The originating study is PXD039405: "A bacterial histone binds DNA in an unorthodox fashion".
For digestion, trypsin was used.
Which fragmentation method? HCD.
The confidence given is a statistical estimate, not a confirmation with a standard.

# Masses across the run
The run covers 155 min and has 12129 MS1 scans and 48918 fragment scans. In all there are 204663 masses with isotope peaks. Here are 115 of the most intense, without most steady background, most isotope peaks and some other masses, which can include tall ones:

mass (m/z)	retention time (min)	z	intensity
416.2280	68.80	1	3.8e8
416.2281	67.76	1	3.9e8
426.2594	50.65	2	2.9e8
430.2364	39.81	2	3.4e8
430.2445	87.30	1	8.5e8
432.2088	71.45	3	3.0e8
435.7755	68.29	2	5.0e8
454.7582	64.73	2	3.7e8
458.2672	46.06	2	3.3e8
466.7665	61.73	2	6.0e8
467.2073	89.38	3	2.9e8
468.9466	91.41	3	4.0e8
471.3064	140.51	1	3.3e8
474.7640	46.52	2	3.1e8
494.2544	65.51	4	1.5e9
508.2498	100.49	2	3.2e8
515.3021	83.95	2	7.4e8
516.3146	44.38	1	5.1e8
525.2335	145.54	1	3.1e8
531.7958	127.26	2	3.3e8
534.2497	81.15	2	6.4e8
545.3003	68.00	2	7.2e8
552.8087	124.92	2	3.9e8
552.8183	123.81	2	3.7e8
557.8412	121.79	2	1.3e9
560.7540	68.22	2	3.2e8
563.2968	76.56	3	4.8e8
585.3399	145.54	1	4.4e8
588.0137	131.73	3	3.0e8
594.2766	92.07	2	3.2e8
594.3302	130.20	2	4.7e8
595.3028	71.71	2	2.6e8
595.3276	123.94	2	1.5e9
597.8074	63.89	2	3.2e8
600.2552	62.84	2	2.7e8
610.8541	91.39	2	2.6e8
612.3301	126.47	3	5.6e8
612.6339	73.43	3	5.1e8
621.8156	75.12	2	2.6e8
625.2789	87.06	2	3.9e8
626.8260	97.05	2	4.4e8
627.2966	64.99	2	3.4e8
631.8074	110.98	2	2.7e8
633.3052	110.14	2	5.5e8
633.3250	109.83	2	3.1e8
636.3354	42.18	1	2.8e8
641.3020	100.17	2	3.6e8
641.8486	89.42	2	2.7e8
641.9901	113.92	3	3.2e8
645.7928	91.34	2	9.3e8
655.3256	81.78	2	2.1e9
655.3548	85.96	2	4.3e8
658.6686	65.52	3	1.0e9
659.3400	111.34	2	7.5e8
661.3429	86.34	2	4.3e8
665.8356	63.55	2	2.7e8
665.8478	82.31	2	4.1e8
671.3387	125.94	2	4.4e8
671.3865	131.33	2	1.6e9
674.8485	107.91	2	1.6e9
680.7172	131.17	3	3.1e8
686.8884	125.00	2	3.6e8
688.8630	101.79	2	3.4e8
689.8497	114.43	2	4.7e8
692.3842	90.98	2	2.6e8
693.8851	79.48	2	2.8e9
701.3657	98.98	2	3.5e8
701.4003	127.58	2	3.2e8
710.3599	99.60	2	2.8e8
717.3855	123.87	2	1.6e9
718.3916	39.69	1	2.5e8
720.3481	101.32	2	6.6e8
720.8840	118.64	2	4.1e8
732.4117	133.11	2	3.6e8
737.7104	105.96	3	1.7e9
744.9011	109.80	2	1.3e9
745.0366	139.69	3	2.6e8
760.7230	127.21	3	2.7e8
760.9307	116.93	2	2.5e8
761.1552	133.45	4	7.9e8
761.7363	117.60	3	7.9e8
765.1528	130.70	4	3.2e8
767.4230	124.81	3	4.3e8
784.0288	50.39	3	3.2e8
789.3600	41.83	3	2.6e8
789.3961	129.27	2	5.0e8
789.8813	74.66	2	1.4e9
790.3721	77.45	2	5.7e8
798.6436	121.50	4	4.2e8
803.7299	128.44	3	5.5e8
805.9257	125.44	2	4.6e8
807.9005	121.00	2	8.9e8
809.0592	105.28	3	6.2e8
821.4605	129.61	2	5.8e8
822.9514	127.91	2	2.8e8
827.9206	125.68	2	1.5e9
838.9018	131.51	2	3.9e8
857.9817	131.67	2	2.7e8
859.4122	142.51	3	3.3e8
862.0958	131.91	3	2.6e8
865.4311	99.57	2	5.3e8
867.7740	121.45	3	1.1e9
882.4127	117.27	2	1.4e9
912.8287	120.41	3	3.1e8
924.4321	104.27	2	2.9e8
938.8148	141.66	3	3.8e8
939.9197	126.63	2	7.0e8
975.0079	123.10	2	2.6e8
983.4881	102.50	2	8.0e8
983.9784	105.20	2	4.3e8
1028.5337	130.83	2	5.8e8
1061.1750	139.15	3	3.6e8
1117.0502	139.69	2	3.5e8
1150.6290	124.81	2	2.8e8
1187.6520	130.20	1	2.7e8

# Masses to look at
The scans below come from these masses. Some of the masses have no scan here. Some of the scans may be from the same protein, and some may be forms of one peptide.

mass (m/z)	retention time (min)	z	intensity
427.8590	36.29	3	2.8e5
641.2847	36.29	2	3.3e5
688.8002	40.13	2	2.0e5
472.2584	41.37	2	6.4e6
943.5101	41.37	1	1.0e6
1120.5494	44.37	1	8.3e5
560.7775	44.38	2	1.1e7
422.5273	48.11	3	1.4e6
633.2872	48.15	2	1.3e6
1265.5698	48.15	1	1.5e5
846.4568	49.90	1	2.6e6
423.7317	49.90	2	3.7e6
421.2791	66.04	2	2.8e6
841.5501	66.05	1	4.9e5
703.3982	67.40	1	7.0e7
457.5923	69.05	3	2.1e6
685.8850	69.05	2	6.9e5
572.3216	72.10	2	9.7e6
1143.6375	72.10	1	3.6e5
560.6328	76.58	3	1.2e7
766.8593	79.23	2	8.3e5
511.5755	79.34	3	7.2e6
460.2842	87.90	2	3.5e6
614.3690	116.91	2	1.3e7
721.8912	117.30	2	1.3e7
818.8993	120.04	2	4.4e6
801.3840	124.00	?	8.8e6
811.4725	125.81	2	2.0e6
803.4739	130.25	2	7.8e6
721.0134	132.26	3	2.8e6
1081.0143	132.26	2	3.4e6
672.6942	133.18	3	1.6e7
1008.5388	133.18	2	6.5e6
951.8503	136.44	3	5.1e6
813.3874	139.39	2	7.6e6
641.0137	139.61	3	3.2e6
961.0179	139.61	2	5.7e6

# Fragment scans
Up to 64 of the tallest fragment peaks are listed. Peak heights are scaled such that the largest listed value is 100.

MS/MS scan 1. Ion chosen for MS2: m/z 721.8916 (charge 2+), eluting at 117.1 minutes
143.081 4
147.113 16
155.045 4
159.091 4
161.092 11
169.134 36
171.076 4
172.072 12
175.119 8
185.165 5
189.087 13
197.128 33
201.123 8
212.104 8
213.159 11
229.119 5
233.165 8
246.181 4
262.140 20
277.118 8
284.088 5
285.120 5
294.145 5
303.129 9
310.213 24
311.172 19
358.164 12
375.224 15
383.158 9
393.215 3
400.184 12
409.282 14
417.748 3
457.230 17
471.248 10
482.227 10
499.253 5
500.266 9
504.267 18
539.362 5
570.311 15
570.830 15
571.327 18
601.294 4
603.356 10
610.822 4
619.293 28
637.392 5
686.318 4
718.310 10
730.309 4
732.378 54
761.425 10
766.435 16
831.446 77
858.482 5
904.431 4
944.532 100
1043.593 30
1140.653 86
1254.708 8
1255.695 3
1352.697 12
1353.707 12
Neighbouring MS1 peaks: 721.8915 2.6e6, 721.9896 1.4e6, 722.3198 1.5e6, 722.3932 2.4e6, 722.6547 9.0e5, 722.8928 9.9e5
Candidate peptides:
1) TSNPVIVLDEIDK (prob. 99%)
Explained peaks: 147.113 y1, 161.092 a2, 169.134 int PV-CO, 171.076 b2-H2O, 185.165 int VI-CO, 189.087 b2, 197.128 int PV, 201.123 int LD-CO, 212.104 int NP, 213.159 int VI, 229.119 int LD, 262.140 y2, 285.120 b3-H2O, 303.129 b3, 310.213 int PVI, 311.172 int NPV, 358.164 int LDE, 375.224 y3, 383.158 b4-NH3, 400.184 b4, 409.282 int PVIV, 457.230 int VLDE, 471.248 int LDEI, 482.227 b5-NH3, 499.253 b5, 504.267 y4, 570.830 y10 2+, 571.327 y10 2+ isotope, 619.293 y5, 637.392 int PVIVLD, 732.378 y6, 831.446 y7, 944.532 y8, 1043.593 y9, 1140.653 y10

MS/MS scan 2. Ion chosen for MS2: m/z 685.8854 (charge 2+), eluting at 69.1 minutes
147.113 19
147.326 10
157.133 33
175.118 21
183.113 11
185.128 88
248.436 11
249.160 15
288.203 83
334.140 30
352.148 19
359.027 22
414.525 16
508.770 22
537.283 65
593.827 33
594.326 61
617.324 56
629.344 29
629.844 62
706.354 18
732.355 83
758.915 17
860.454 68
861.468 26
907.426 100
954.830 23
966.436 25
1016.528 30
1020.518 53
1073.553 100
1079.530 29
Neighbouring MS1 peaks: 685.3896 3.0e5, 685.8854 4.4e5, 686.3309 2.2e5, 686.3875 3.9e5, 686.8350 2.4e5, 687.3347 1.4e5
Candidate peptides:
1) IALGGVKDEAEIR (prob. 99%)
Explained peaks: 157.133 a2, 175.118 y1, 185.128 b2, 288.203 y2, 508.770 y9 2+, 537.283 y10 2+, 593.827 y11 2+, 617.324 y5, 629.344 y12 2+, 732.355 y6, 860.454 y7, 1016.528 y9, 1073.553 y10
Probably co-isolated: TSYINSVNAGSMK, charge 2, m/z 686.33; its peaks: 147.113 y1, 352.148 b3, 706.354 y7, 907.426 y9, 1020.518 y10

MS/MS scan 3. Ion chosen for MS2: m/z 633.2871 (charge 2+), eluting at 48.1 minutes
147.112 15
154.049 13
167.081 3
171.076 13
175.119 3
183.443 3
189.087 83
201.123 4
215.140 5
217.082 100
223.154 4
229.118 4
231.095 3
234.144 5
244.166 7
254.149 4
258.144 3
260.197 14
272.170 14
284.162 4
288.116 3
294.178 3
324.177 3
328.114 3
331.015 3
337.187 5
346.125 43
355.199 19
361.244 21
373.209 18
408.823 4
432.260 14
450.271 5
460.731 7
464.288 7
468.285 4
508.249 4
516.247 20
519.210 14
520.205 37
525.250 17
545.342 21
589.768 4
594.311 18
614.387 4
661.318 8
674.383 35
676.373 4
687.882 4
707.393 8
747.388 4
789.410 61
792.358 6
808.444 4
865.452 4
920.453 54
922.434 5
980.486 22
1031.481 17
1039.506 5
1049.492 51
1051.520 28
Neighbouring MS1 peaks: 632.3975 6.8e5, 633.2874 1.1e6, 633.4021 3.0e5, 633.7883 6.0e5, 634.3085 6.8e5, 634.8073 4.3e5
Candidate peptides:
1) SEEMDELREK (prob. 99%)
Explained peaks: 147.112 y1, 189.087 a2, 217.082 b2, 258.144 y2-H2O, 328.114 b3-H2O, 346.125 b3, 432.260 y3, 460.731 y7 2+, 516.247 y8-H2O 2+, 525.250 y8 2+, 545.342 y4, 589.768 y9 2+, 674.383 y5, 789.410 y6, 920.453 y7, 1031.481 y8-H2O, 1049.492 y8

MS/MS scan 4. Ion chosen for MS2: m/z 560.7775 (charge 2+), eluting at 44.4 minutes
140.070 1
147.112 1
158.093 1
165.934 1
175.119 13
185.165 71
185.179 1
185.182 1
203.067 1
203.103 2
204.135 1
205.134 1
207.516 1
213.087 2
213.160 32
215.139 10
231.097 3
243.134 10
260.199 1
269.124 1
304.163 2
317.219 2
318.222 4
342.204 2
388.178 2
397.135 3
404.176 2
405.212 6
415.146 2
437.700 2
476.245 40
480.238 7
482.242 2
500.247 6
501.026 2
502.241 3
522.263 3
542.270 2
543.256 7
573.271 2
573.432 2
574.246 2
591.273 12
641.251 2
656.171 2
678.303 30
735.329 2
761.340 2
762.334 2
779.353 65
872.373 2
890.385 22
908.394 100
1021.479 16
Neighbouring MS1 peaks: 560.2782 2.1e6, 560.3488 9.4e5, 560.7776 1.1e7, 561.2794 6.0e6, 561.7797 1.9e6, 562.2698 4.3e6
Candidate peptides:
1) VLETSDATER (prob. 99%)
Explained peaks: 158.093 y1-NH3, 175.119 y1, 185.165 a2, 203.067 int SD, 203.103 int ET-CO, 213.087 int ET-H2O, 213.160 b2, 215.139 int LE-CO, 231.097 int ET, 243.134 int LE, 304.163 y2, 342.204 b3, 388.178 y3-NH3, 405.212 y3, 476.245 y4, 502.241 y9-H2O 2+, 574.246 y5-NH3, 591.273 y5, 678.303 y6, 761.340 y7-H2O, 762.334 y7-NH3, 779.353 y7, 890.385 y8-H2O, 908.394 y8, 1021.479 y9

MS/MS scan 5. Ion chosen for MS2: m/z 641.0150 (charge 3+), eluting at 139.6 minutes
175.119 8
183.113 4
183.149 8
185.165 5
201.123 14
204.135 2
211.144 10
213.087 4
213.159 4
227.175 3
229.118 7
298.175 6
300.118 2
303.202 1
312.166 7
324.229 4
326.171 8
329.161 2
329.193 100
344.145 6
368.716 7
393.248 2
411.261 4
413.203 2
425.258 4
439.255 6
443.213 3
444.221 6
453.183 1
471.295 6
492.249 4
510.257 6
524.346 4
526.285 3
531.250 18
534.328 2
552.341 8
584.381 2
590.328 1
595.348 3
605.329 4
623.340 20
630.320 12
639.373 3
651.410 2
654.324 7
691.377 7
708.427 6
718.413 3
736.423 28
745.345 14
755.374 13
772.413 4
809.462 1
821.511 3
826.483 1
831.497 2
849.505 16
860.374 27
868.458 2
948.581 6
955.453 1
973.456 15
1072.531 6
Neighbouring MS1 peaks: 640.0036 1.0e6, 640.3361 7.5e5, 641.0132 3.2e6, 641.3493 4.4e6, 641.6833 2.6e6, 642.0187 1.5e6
Candidate peptides:
1) PLSPDILLVLDDVSDPGR (prob. 99%)
Explained peaks: 175.119 y1, 183.113 int LS-H2O, 183.149 a2, 185.165 int LV-CO, 201.123 int LS, 211.144 b2, 213.087 int PD, 213.159 int LV, 227.175 int IL, 229.118 int DI, 298.175 b3, 300.118 int SPD, 312.166 y3-NH3, 326.171 int PDI, 329.193 y3, 344.145 int LDD, 413.203 int LSPD, 439.255 int PDIL, 443.213 int VLDD, 444.221 y4, 492.249 b5-H2O, 510.257 b5, 531.250 y5, 552.341 int PDILL, 595.348 a6, 605.329 b6-H2O, 623.340 b6, 630.320 y6, 651.410 int PDILLV, 708.427 a7, 718.413 b7-H2O, 736.423 b7, 745.345 y7, 821.511 a8, 831.497 b8-H2O, 849.505 b8, 860.374 y8, 948.581 b9, 955.453 y9-H2O, 973.456 y9, 1072.531 y10

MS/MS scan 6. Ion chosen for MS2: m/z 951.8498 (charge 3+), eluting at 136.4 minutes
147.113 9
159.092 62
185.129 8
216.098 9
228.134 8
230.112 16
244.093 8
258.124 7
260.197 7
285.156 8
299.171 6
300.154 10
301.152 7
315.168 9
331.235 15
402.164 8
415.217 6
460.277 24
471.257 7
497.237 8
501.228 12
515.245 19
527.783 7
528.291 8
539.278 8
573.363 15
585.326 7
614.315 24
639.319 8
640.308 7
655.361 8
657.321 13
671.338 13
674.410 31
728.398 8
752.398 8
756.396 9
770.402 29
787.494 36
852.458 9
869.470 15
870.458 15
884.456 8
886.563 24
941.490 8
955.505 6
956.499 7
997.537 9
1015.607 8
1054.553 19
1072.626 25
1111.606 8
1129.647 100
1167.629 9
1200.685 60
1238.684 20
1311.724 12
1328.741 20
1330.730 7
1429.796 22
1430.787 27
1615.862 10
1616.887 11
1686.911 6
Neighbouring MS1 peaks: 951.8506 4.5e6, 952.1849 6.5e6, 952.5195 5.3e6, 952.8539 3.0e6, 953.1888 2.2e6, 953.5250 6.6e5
Candidate peptides:
1) IADSQVGVVQGLAWTQAGGEVLTIEALK (prob. 99%)
Explained peaks: 147.113 y1, 159.092 W immonium, 185.129 b2, 216.098 int SQ, 228.134 int QV, 230.112 int TQ, 244.093 int GGE, 258.124 int AW, 260.197 y2, 285.156 int QVG, 299.171 int QGL, 300.154 b3, 301.152 int TQA, 315.168 int SQV, 331.235 y3, 402.164 int ADSQ, 415.217 int TIEA, 460.277 y4, 497.237 b5-H2O, 515.245 b5, 573.363 y5, 614.315 b6, 671.338 b7, 674.410 y6, 752.398 b8-H2O, 770.402 b8, 787.494 y7, 852.458 b9-NH3, 869.470 b9, 886.563 y8, 997.537 b10, 1015.607 y9, 1054.553 b11, 1072.626 y10, 1111.606 y22-H2O 2+, 1129.647 y11, 1167.629 b12, 1200.685 y12, 1238.684 b13, 1311.724 y13-NH3, 1328.741 y13, 1429.796 y14, 1430.787 y14 isotope, 1615.862 y15, 1686.911 y16

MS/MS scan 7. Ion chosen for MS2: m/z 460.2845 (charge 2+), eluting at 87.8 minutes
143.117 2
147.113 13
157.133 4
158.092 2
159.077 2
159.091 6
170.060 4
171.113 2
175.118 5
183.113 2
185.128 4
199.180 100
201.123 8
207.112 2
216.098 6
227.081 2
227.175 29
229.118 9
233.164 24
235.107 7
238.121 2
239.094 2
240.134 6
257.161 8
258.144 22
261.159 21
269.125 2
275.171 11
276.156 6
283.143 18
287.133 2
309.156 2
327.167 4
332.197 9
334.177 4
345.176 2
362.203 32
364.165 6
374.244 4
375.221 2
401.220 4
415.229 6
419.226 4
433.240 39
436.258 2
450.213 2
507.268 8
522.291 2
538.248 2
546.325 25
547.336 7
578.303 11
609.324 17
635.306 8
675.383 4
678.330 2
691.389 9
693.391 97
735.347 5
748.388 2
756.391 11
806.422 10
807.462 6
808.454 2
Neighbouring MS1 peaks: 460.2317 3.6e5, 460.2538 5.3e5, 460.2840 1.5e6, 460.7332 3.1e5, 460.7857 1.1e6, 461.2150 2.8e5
Candidate peptides:
1) LIFLASQK (prob. 99%)
Explained peaks: 147.113 y1, 157.133 int LA-CO, 159.077 int AS, 185.128 int LA, 199.180 a2, 216.098 int SQ, 227.175 b2, 233.164 int IF-CO, 257.161 y2-H2O, 258.144 y2-NH3, 261.159 int IF, 269.125 int ASQ-H2O, 275.171 y2, 287.133 int ASQ, 332.197 int FLA, 345.176 y3-NH3, 362.203 y3, 374.244 b3, 415.229 y4-H2O, 419.226 int FLAS, 433.240 y4, 546.325 y5, 675.383 y6-H2O, 693.391 y6
Probably co-isolated: YFSFVEK, charge 2, m/z 460.23; its peaks: 276.156 y2, 375.221 y3, 522.291 y4, 609.324 y5, 756.391 y6

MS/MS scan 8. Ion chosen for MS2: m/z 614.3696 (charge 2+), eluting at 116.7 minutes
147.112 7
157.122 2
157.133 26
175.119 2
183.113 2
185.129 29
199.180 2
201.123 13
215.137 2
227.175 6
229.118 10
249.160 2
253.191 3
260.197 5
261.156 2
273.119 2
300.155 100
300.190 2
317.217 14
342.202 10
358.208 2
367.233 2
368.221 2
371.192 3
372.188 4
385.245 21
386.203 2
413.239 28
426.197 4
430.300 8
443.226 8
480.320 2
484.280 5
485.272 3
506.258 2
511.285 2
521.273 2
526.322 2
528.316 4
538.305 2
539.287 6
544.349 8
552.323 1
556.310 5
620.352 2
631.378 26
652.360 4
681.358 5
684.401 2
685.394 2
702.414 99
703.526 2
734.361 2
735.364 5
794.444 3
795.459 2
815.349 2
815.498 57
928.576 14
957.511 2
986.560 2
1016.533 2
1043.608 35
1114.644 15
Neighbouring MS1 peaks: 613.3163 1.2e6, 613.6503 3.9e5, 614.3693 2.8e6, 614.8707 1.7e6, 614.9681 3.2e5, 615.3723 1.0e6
Candidate peptides:
1) IADLIASNLGIK (prob. 99%)
Explained peaks: 147.112 y1, 157.133 a2, 185.129 b2, 199.180 int LI-CO, 201.123 int DL-CO, 227.175 int LI, 229.118 int DL, 260.197 y2, 273.119 int ASN, 300.155 b3, 300.190 y3-NH3, 317.217 y3, 342.202 int DLI, 372.188 int SNLG, 385.245 a4, 386.203 int IASN, 413.239 b4, 430.300 y4, 526.322 b5, 544.349 y5, 631.378 y6, 685.394 y7-NH3, 702.414 y7, 815.498 y8, 928.576 y9, 1043.608 y10, 1114.644 y11

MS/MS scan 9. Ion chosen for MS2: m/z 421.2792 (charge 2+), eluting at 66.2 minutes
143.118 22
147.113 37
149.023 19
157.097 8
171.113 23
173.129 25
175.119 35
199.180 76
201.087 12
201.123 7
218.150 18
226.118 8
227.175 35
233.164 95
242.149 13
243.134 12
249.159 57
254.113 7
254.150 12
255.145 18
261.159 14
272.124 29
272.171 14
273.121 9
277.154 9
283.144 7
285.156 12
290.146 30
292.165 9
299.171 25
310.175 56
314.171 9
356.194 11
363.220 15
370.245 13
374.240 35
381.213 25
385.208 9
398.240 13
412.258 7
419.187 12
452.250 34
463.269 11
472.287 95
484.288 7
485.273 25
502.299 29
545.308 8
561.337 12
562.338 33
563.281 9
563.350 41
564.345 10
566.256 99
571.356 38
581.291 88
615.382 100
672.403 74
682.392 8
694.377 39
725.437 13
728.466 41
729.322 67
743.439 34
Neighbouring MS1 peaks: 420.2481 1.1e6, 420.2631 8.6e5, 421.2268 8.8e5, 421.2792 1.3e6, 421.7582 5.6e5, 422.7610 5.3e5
Candidate peptides:
1) ILIQGVAK (prob. 99%)
Explained peaks: 147.113 y1, 199.180 a2, 201.123 y2-NH3, 218.150 y2, 227.175 b2, 285.156 int QGV, 299.171 int IQG, 356.194 int QGVA, 374.240 y4, 398.240 int IQGV, 412.258 int LIQG, 485.273 y5-NH3, 502.299 y5, 615.382 y6, 728.466 y7
Probably co-isolated: FLEAAYK, charge 2, m/z 421.23; its peaks: 261.159 b2, 310.175 y2, 381.213 y3, 452.250 y4, 581.291 y5, 694.377 y6

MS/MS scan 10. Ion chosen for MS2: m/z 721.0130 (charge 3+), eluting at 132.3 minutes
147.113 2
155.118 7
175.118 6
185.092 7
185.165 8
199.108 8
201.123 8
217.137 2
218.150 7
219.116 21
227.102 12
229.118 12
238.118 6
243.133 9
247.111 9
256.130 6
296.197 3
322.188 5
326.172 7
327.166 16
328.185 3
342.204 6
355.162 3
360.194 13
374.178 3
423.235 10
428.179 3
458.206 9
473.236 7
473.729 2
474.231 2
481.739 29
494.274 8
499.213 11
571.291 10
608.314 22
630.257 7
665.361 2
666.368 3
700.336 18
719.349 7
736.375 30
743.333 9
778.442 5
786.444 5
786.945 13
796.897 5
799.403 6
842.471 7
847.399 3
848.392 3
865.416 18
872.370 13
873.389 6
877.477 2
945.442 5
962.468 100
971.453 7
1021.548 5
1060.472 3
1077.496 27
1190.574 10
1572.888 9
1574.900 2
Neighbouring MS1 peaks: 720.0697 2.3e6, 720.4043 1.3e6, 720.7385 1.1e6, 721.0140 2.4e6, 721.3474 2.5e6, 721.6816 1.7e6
Candidate peptides:
1) GDPSAAMLEVLDPEQNATFR (prob. 99%)
Explained peaks: 175.118 y1, 185.092 int PS, 199.108 int PE-CO, 201.123 int EV-CO, 227.102 int PE, 229.118 int EV, 238.118 int PSA-H2O, 243.133 int LE, 256.130 int PSA, 322.188 y2, 326.172 int LDP, 327.166 int PSAA, 328.185 int VLD, 342.204 int LEV, 355.162 int PEQ, 423.235 y3, 428.179 b5, 458.206 int PSAAM, 481.739 y8 2+, 494.274 y4, 499.213 b6, 571.291 int PSAAML, 608.314 y5, 630.257 b7, 719.349 y6-NH3, 736.375 y6, 743.333 b8, 847.399 y7-H2O, 848.392 y7-NH3, 865.416 y7, 872.370 b9, 945.442 y8-NH3, 962.468 y8, 971.453 b10, 1060.472 y9-NH3, 1077.496 y9, 1190.574 y10

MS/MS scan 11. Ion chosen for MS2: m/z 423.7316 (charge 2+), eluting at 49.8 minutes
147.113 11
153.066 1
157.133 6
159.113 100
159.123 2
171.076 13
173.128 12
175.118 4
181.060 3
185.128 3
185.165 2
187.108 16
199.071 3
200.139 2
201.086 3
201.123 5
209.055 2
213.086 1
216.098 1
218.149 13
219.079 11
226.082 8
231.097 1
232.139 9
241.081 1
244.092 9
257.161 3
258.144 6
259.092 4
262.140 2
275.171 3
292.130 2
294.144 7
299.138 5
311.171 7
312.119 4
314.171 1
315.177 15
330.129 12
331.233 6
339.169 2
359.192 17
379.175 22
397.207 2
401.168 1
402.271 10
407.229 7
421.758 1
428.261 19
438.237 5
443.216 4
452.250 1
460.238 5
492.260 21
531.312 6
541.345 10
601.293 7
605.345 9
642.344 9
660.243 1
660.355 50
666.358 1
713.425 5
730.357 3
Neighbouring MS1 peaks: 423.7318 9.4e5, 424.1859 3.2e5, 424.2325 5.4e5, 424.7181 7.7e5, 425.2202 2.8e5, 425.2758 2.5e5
Candidate peptides:
1) SVEEALAK (prob. 99%)
Explained peaks: 147.113 y1, 157.133 int AL-CO, 159.113 a2, 185.128 int AL, 187.108 b2, 200.139 y2-H2O, 201.086 int EA, 201.123 y2-NH3, 218.149 y2, 231.097 int EE-CO, 241.081 int EE-H2O, 259.092 int EE, 312.119 int EEA-H2O, 314.171 int EAL, 330.129 int EEA, 331.233 y3, 402.271 y4, 443.216 int EEAL, 531.312 y5, 642.344 y6-H2O, 660.355 y6

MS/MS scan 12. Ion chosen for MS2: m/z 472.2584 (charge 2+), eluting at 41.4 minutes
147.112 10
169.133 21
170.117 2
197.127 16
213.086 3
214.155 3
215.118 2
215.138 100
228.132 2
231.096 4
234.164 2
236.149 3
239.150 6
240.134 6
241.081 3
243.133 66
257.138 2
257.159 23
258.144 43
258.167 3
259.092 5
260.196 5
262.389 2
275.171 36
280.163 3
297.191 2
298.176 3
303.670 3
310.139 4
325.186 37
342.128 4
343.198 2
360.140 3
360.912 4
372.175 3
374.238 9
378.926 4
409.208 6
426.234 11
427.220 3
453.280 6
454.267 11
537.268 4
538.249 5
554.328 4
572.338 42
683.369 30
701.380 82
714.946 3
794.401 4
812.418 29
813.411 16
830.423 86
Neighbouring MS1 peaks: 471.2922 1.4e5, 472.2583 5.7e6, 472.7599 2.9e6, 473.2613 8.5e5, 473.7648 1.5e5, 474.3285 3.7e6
Candidate peptides:
1) IEETPVQK (prob. 99%)
Explained peaks: 147.112 y1, 169.133 int PV-CO, 197.127 int PV, 213.086 int ET-H2O, 215.138 a2, 228.132 int VQ, 231.096 int ET, 236.149 y4 2+, 241.081 int EE-H2O, 243.133 b2, 257.159 y2-H2O, 258.144 y2-NH3, 259.092 int EE, 275.171 y2, 280.163 int TPV-H2O, 298.176 int TPV, 325.186 int PVQ, 342.128 int EET-H2O, 360.140 int EET, 372.175 b3, 374.238 y3, 426.234 int TPVQ, 427.220 int ETPV, 453.280 y4-H2O, 454.267 y4-NH3, 554.328 y5-H2O, 572.338 y5, 683.369 y6-H2O, 701.380 y6, 812.418 y7-H2O, 830.423 y7

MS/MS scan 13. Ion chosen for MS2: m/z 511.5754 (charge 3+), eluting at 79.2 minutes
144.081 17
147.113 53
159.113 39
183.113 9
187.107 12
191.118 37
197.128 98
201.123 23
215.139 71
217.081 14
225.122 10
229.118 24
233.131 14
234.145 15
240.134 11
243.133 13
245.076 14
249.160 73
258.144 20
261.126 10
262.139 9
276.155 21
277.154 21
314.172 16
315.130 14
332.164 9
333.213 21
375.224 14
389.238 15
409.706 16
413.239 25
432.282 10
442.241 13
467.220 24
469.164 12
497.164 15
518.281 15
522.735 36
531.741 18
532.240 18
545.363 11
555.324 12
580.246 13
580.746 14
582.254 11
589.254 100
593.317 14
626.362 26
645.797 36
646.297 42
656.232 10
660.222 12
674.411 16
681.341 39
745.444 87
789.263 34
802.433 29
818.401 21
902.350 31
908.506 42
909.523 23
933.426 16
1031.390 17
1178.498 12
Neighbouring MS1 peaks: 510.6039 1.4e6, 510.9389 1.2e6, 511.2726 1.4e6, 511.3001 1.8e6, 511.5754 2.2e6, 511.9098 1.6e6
Candidate peptides:
1) EILDEDHYELEK (prob. 99%)
Explained peaks: 147.113 y1, 215.139 a2, 225.122 b2-H2O, 243.133 b2, 258.144 y2-H2O, 276.155 y2, 389.238 y3, 409.706 y6 2+, 467.220 y7 2+, 497.164 int DEDH, 518.281 y4, 522.735 y8-H2O 2+, 531.741 y8 2+, 532.240 y8 2+ isotope, 580.246 y9-H2O 2+, 580.746 y9-NH3 2+, 589.254 y9 2+, 645.797 y10 2+, 646.297 y10 2+ isotope, 681.341 y5, 818.401 y6, 933.426 y7

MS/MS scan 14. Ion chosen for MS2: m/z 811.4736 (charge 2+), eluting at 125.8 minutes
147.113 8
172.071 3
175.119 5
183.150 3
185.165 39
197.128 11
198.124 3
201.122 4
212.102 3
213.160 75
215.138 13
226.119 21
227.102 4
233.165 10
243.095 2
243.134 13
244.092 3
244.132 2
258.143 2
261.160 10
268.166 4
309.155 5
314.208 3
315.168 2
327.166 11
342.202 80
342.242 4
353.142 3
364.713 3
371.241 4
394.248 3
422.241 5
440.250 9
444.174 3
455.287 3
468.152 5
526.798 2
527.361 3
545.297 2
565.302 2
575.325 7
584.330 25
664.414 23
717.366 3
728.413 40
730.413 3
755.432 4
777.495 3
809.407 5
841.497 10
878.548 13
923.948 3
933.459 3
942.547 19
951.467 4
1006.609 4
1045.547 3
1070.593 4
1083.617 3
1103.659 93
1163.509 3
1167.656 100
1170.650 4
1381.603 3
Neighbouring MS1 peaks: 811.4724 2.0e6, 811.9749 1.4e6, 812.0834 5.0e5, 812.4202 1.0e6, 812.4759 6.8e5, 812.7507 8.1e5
Candidate peptides:
1) VLEIPQTLPM[Oxidation]LPVR (prob. 99%)
Explained peaks: 175.119 y1, 185.165 a2, 197.128 int PV, 198.124 int PQ-CO, 213.160 b2, 215.138 int TL, 226.119 int PQ, 243.134 int LE, 309.155 int PQT-H2O, 314.208 a3, 327.166 int PQT, 342.202 b3, 371.241 y3, 440.250 int IPQT, 455.287 b4, 526.798 y9-H2O 2+, 575.325 y10-H2O 2+, 584.330 y10 2+, 664.414 y6-CH4SO, 728.413 y6, 777.495 y7-CH4SO, 841.497 y7, 878.548 y8-CH4SO, 942.547 y8, 1006.609 y9-CH4SO, 1103.659 y10-CH4SO, 1167.656 y10

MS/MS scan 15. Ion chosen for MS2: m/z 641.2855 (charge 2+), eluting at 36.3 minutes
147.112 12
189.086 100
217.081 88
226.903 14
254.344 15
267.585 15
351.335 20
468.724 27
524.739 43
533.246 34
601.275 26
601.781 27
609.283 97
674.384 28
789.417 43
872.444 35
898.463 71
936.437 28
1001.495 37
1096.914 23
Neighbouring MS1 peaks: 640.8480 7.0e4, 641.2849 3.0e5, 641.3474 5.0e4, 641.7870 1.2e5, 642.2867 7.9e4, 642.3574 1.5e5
Against scan 3, this peptide measures about 16.00 Da heavier. Shared peaks include that scan's b2, y1, y5 and y6. Shifted by that mass, divided by the ion's charge: scan 3's y7 to 936.437, y7 2+ to 468.724, y8 2+ to 533.246.
Candidate peptides:
1) SEEM[Oxidation]DELREK (prob. 99%)
Explained peaks: 147.112 y1, 189.086 a2, 217.081 b2, 468.724 y7 2+, 524.739 y8-NH3 2+, 533.246 y8 2+, 609.283 precursor-CH4SO 2+, 674.384 y5, 789.417 y6, 872.444 y7-CH4SO, 936.437 y7

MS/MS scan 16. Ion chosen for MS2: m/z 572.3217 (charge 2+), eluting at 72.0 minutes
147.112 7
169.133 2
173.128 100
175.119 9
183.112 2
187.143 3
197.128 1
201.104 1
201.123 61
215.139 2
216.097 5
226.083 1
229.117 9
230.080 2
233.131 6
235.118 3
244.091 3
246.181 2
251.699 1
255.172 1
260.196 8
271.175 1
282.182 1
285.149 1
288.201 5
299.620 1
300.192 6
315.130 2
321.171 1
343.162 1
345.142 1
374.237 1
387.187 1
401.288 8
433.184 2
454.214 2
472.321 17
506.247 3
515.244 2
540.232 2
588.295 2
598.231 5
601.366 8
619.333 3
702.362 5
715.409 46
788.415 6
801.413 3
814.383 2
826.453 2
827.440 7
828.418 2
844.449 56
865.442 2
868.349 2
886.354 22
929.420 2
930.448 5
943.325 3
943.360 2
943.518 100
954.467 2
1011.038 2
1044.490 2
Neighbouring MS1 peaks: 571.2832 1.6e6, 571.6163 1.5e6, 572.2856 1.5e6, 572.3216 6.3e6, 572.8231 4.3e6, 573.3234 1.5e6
Candidate peptides:
1) TVVENEALIR (prob. 99%)
Explained peaks: 173.128 a2, 175.119 y1, 183.112 b2-H2O, 201.123 b2, 216.097 int EN-CO, 226.083 int EN-H2O, 229.117 int VE, 244.091 int EN, 271.175 y2-NH3, 282.182 b3-H2O, 288.201 y2, 300.192 b3, 315.130 int NEA, 343.162 int VEN, 401.288 y3, 472.321 y4, 601.366 y5, 715.409 y6, 844.449 y7, 943.518 y8

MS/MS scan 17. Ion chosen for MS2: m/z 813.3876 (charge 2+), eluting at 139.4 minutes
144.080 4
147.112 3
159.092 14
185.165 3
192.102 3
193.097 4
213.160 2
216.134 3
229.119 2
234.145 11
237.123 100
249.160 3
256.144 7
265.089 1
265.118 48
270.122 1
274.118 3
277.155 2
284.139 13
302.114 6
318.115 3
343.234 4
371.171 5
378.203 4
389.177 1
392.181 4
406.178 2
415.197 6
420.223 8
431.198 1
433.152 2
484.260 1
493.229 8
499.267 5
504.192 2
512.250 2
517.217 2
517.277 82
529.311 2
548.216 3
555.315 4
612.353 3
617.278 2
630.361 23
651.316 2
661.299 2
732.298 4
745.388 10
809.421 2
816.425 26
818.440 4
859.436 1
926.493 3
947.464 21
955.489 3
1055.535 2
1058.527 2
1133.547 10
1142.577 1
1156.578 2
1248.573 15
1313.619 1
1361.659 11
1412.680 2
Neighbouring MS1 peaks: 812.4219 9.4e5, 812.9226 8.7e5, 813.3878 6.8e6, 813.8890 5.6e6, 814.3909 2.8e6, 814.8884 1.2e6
Candidate peptides:
1) TYLDWMADLPWSK (prob. 99%)
Explained peaks: 147.112 y1, 159.092 W immonium, 216.134 y2-H2O, 229.119 int LD, 234.145 y2, 237.123 a2, 249.160 int YL-CO, 256.144 int PW-CO, 265.118 b2, 274.118 int WS, 277.155 int YL, 284.139 int PW, 302.114 int DW, 371.171 int PWS, 378.203 b3, 392.181 int YLD, 415.197 int LDW, 420.223 y3, 431.198 int MADL, 433.152 int DWM, 493.229 b4, 499.267 y4-H2O, 504.192 int DWMA, 512.250 int DLPW, 517.277 y4, 612.353 y5-H2O, 630.361 y5, 661.299 b5-H2O, 745.388 y6, 816.425 y7, 947.464 y8, 1133.547 y9, 1248.573 y10, 1361.659 y11

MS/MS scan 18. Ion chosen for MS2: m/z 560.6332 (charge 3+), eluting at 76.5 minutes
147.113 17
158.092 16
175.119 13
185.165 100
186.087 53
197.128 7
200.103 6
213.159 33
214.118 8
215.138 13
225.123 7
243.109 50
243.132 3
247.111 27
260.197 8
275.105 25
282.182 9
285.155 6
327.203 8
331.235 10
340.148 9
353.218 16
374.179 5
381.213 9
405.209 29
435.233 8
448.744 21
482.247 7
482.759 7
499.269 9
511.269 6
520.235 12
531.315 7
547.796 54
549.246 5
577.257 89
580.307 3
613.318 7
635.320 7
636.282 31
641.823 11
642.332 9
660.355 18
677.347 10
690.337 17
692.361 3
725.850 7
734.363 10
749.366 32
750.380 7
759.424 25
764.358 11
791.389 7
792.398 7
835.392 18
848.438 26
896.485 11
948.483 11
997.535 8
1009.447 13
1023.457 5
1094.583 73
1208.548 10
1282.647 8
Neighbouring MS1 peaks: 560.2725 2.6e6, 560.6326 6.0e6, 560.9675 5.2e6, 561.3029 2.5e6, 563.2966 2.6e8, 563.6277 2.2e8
Candidate peptides:
1) LVNAGMPTHVEAEALK (prob. 99%)
Explained peaks: 147.113 y1, 158.092 int NA-CO, 185.165 a2, 186.087 int NA, 213.159 b2, 214.118 int VN, 243.109 int NAG, 260.197 y2, 285.155 int VNA, 327.203 b3, 331.235 y3, 381.213 b4-NH3, 435.233 int PTHV, 448.744 y8 2+, 499.269 y9 2+, 531.315 y5, 547.796 y10 2+, 613.318 y11 2+, 641.823 y12 2+, 660.355 y6, 677.347 y13 2+, 725.850 y14-NH3 2+, 734.363 y14 2+, 759.424 y7, 896.485 y8, 997.535 y9, 1094.583 y10, 1282.647 y12

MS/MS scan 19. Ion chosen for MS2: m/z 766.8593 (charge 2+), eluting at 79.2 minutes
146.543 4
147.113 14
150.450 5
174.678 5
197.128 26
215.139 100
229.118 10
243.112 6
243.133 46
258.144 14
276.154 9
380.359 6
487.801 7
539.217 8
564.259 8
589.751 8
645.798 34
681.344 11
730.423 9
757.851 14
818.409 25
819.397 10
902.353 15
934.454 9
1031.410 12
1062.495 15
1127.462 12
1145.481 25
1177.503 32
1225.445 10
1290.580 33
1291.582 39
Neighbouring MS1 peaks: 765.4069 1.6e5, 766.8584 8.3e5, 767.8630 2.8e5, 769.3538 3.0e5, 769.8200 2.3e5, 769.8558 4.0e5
The same neutral mass as scan 13, in a different charge state and at about the same time. Shared peaks include that scan's b2, y1, y2, y5, y6 and y10 2+.
Candidate peptides:
1) EILDEDHYELEK (prob. 99%)
Explained peaks: 147.113 y1, 215.139 a2, 229.118 int LD, 243.133 b2, 258.144 y2-H2O, 276.154 y2, 645.798 y10 2+, 681.344 y5, 757.851 precursor-H2O 2+, 818.409 y6, 1177.503 y9, 1290.580 y10, 1291.582 y10 isotope

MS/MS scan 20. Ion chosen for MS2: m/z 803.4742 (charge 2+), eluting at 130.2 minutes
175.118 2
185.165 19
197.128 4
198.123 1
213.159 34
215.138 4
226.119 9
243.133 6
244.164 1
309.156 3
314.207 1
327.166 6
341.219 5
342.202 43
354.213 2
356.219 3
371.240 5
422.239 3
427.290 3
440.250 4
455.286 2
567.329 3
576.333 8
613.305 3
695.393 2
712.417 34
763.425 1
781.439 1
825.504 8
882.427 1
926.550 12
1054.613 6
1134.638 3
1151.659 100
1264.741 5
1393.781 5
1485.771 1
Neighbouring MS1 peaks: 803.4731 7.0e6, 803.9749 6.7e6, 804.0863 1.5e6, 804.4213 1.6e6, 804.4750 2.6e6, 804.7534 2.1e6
Compared with scan 14, this peptide measures about 16.00 Da lighter. Recurring here: scan 14's b2, b3, b4, y1 and y3. Shifted by that mass, divided by the ion's charge: scan 14's y6 to 712.417, y7 to 825.504, y8 to 926.550, y10 to 1151.659, y10 2+ to 576.333.
Candidate peptides:
1) VLEIPQTLPMLPVR (prob. 99%)
Explained peaks: 175.118 y1, 185.165 a2, 197.128 int PV, 198.123 int PQ-CO, 213.159 b2, 215.138 int TL, 226.119 int PQ, 243.133 int LE, 309.156 int PQT-H2O, 314.207 a3, 327.166 int PQT, 342.202 b3, 354.213 y3-NH3, 356.219 int LEI, 371.240 y3, 427.290 a4, 440.250 int IPQT, 455.286 b4, 567.329 y10-H2O 2+, 576.333 y10 2+, 695.393 y6-NH3, 712.417 y6, 781.439 b7, 825.504 y7, 926.550 y8, 1054.613 y9, 1134.638 y10-NH3, 1151.659 y10, 1264.741 y11, 1393.781 y12

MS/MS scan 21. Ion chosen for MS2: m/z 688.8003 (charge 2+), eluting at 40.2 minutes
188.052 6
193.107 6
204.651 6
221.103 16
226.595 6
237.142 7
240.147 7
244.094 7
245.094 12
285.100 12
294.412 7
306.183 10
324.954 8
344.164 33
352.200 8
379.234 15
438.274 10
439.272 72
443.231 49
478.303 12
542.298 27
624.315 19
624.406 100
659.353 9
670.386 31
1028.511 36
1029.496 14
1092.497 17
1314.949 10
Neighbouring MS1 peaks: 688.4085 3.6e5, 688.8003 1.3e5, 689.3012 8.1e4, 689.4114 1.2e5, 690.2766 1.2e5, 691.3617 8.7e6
Candidate peptides:
1) M[Oxidation]HPDASEATM[Oxidation]VR (prob. 60%)
Explained peaks: 221.103 b2-CH4SO, 285.100 b2, 1092.497 y10

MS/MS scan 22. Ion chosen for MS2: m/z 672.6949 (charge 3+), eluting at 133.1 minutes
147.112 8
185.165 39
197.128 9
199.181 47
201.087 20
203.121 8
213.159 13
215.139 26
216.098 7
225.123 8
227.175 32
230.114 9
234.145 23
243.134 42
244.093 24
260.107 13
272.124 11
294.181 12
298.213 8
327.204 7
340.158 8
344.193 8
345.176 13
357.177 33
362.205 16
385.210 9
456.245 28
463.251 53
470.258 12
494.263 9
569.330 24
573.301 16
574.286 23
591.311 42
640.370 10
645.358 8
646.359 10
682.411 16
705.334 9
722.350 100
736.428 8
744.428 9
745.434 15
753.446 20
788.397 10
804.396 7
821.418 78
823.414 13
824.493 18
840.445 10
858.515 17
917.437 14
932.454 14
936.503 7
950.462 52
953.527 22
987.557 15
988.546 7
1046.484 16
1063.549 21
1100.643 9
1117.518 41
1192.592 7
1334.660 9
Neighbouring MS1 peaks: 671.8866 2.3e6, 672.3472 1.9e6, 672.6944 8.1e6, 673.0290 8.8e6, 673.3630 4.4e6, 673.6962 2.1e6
Candidate peptides:
1) LVNEILAAELEVMQTQSK (prob. 99%)
Explained peaks: 147.112 y1, 185.165 a2, 199.181 int IL-CO, 201.087 int AE, 213.159 b2, 215.139 int EI-CO, 216.098 int QS, 225.123 int EI-H2O, 227.175 int IL, 230.114 int QT, 234.145 y2, 243.134 int EI, 244.093 int NE, 260.107 int MQ, 272.124 int AAE, 298.213 int ILA, 327.204 b3, 344.193 y3-H2O, 345.176 y3-NH3, 357.177 int NEI, 362.205 y3, 385.210 int LAAE, 456.245 b4, 463.251 y4, 470.258 int NEIL, 569.330 b5, 573.301 y5-H2O, 574.286 y5-NH3, 591.311 y5, 682.411 b6, 705.334 y6-NH3, 722.350 y6, 736.428 b7-NH3, 753.446 b7, 804.396 y7-NH3, 821.418 y7, 824.493 b8, 932.454 y8-H2O, 936.503 b9-NH3, 950.462 y8, 953.527 b9, 1063.549 y9, 1192.592 y10, 1334.660 y12

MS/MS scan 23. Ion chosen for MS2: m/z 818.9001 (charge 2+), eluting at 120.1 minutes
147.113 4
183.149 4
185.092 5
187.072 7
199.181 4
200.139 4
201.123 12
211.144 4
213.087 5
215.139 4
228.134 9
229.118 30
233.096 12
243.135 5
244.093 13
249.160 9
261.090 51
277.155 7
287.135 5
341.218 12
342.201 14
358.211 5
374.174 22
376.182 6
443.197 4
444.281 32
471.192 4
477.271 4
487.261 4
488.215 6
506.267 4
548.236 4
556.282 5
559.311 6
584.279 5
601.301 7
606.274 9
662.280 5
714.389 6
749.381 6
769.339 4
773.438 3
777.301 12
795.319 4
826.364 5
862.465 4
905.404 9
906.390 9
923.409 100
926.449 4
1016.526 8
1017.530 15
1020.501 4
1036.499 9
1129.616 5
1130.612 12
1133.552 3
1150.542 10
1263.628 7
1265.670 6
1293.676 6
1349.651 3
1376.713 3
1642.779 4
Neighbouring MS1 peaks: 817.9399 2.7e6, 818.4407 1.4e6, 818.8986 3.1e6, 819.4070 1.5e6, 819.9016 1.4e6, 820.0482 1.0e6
Candidate peptides:
1) MEILNIPGYTENDK (prob. 99%)
Explained peaks: 147.113 y1, 183.149 int IP-CO, 200.139 int LN-CO, 211.144 int IP, 215.139 int EI-CO, 228.134 int LN, 233.096 a2, 243.135 int EI, 244.093 int EN, 261.090 b2, 341.218 int ILN, 374.174 b3, 376.182 y3, 487.261 b4, 548.236 int PGYTE, 584.279 b5-NH3, 601.301 b5, 606.274 y5, 662.280 int PGYTEN, 714.389 b6, 769.339 y6, 826.364 y7, 905.404 y8-H2O, 906.390 y8-NH3, 923.409 y8, 1036.499 y9, 1150.542 y10, 1263.628 y11, 1376.713 y12
Probably co-isolated: VELYIDQTIDPSIK, charge 2, m/z 817.44; its peaks: 229.118 b2, 342.201 b3, 444.281 y4, 559.311 y5, 1016.526 y9, 1129.616 y10

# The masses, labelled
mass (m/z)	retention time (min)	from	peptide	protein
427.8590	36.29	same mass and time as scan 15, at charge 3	SEEM[Oxidation]DELREK	lon2
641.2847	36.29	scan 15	SEEM[Oxidation]DELREK	lon2
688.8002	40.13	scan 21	M[Oxidation]HPDASEATM[Oxidation]VR (uncertain)	lon2, if the peptide is right
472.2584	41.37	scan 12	IEETPVQK	lon2
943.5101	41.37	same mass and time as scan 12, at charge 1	IEETPVQK	lon2
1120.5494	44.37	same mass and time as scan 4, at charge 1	VLETSDATER	lon2
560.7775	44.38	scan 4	VLETSDATER	lon2
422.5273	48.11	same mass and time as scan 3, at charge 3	SEEMDELREK	lon2
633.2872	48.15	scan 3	SEEMDELREK	lon2
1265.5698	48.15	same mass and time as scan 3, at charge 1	SEEMDELREK	lon2
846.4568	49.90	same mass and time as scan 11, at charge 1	SVEEALAK	lon2
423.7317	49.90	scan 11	SVEEALAK	lon2
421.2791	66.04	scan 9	ILIQGVAK	lon2
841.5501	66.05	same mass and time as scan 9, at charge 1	ILIQGVAK	lon2
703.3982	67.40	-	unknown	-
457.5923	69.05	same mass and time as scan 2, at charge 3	IALGGVKDEAEIR	lon2
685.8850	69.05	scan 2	IALGGVKDEAEIR	lon2
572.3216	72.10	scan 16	TVVENEALIR	lon2
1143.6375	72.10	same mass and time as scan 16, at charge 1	TVVENEALIR	lon2
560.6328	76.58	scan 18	LVNAGMPTHVEAEALK	lon2
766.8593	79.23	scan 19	EILDEDHYELEK	lon2
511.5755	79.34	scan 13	EILDEDHYELEK	lon2
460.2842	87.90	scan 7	LIFLASQK	lon2
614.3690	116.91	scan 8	IADLIASNLGIK	lon2
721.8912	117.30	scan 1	TSNPVIVLDEIDK	lon2
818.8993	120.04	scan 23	MEILNIPGYTENDK	lon2
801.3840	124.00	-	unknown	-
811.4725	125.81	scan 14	VLEIPQTLPM[Oxidation]LPVR	lon2
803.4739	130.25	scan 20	VLEIPQTLPMLPVR	lon2
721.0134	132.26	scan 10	GDPSAAMLEVLDPEQNATFR	lon2
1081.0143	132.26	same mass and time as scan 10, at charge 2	GDPSAAMLEVLDPEQNATFR	lon2
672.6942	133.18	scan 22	LVNEILAAELEVMQTQSK	lon2
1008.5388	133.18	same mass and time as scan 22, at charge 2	LVNEILAAELEVMQTQSK	lon2
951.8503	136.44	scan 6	IADSQVGVVQGLAWTQAGGEVLTIEALK	lon2
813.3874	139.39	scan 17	TYLDWMADLPWSK	lon2
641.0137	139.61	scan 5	PLSPDILLVLDDVSDPGR	lon2
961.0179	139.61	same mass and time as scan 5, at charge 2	PLSPDILLVLDDVSDPGR	lon2

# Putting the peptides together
- Scans 1, 2, 3, 4, 5, 6, 7, 8, 9, 10, 11, 12, 13, 14, 15, 16, 17, 18, 19, 20, 22 and 23: 19 peptides of Lon protease 2 (lon2, Q6MGP8). These scans cover residues 7-20, 42-49, 52-59, 93-100, 120-137, 152-181, 188-197, 200-217, 253-278, 298-310, 323-334, 385-397, 420-432, 439-458, 491-504 and 595-622 of its 801 residues. Scan 21 may belong here too.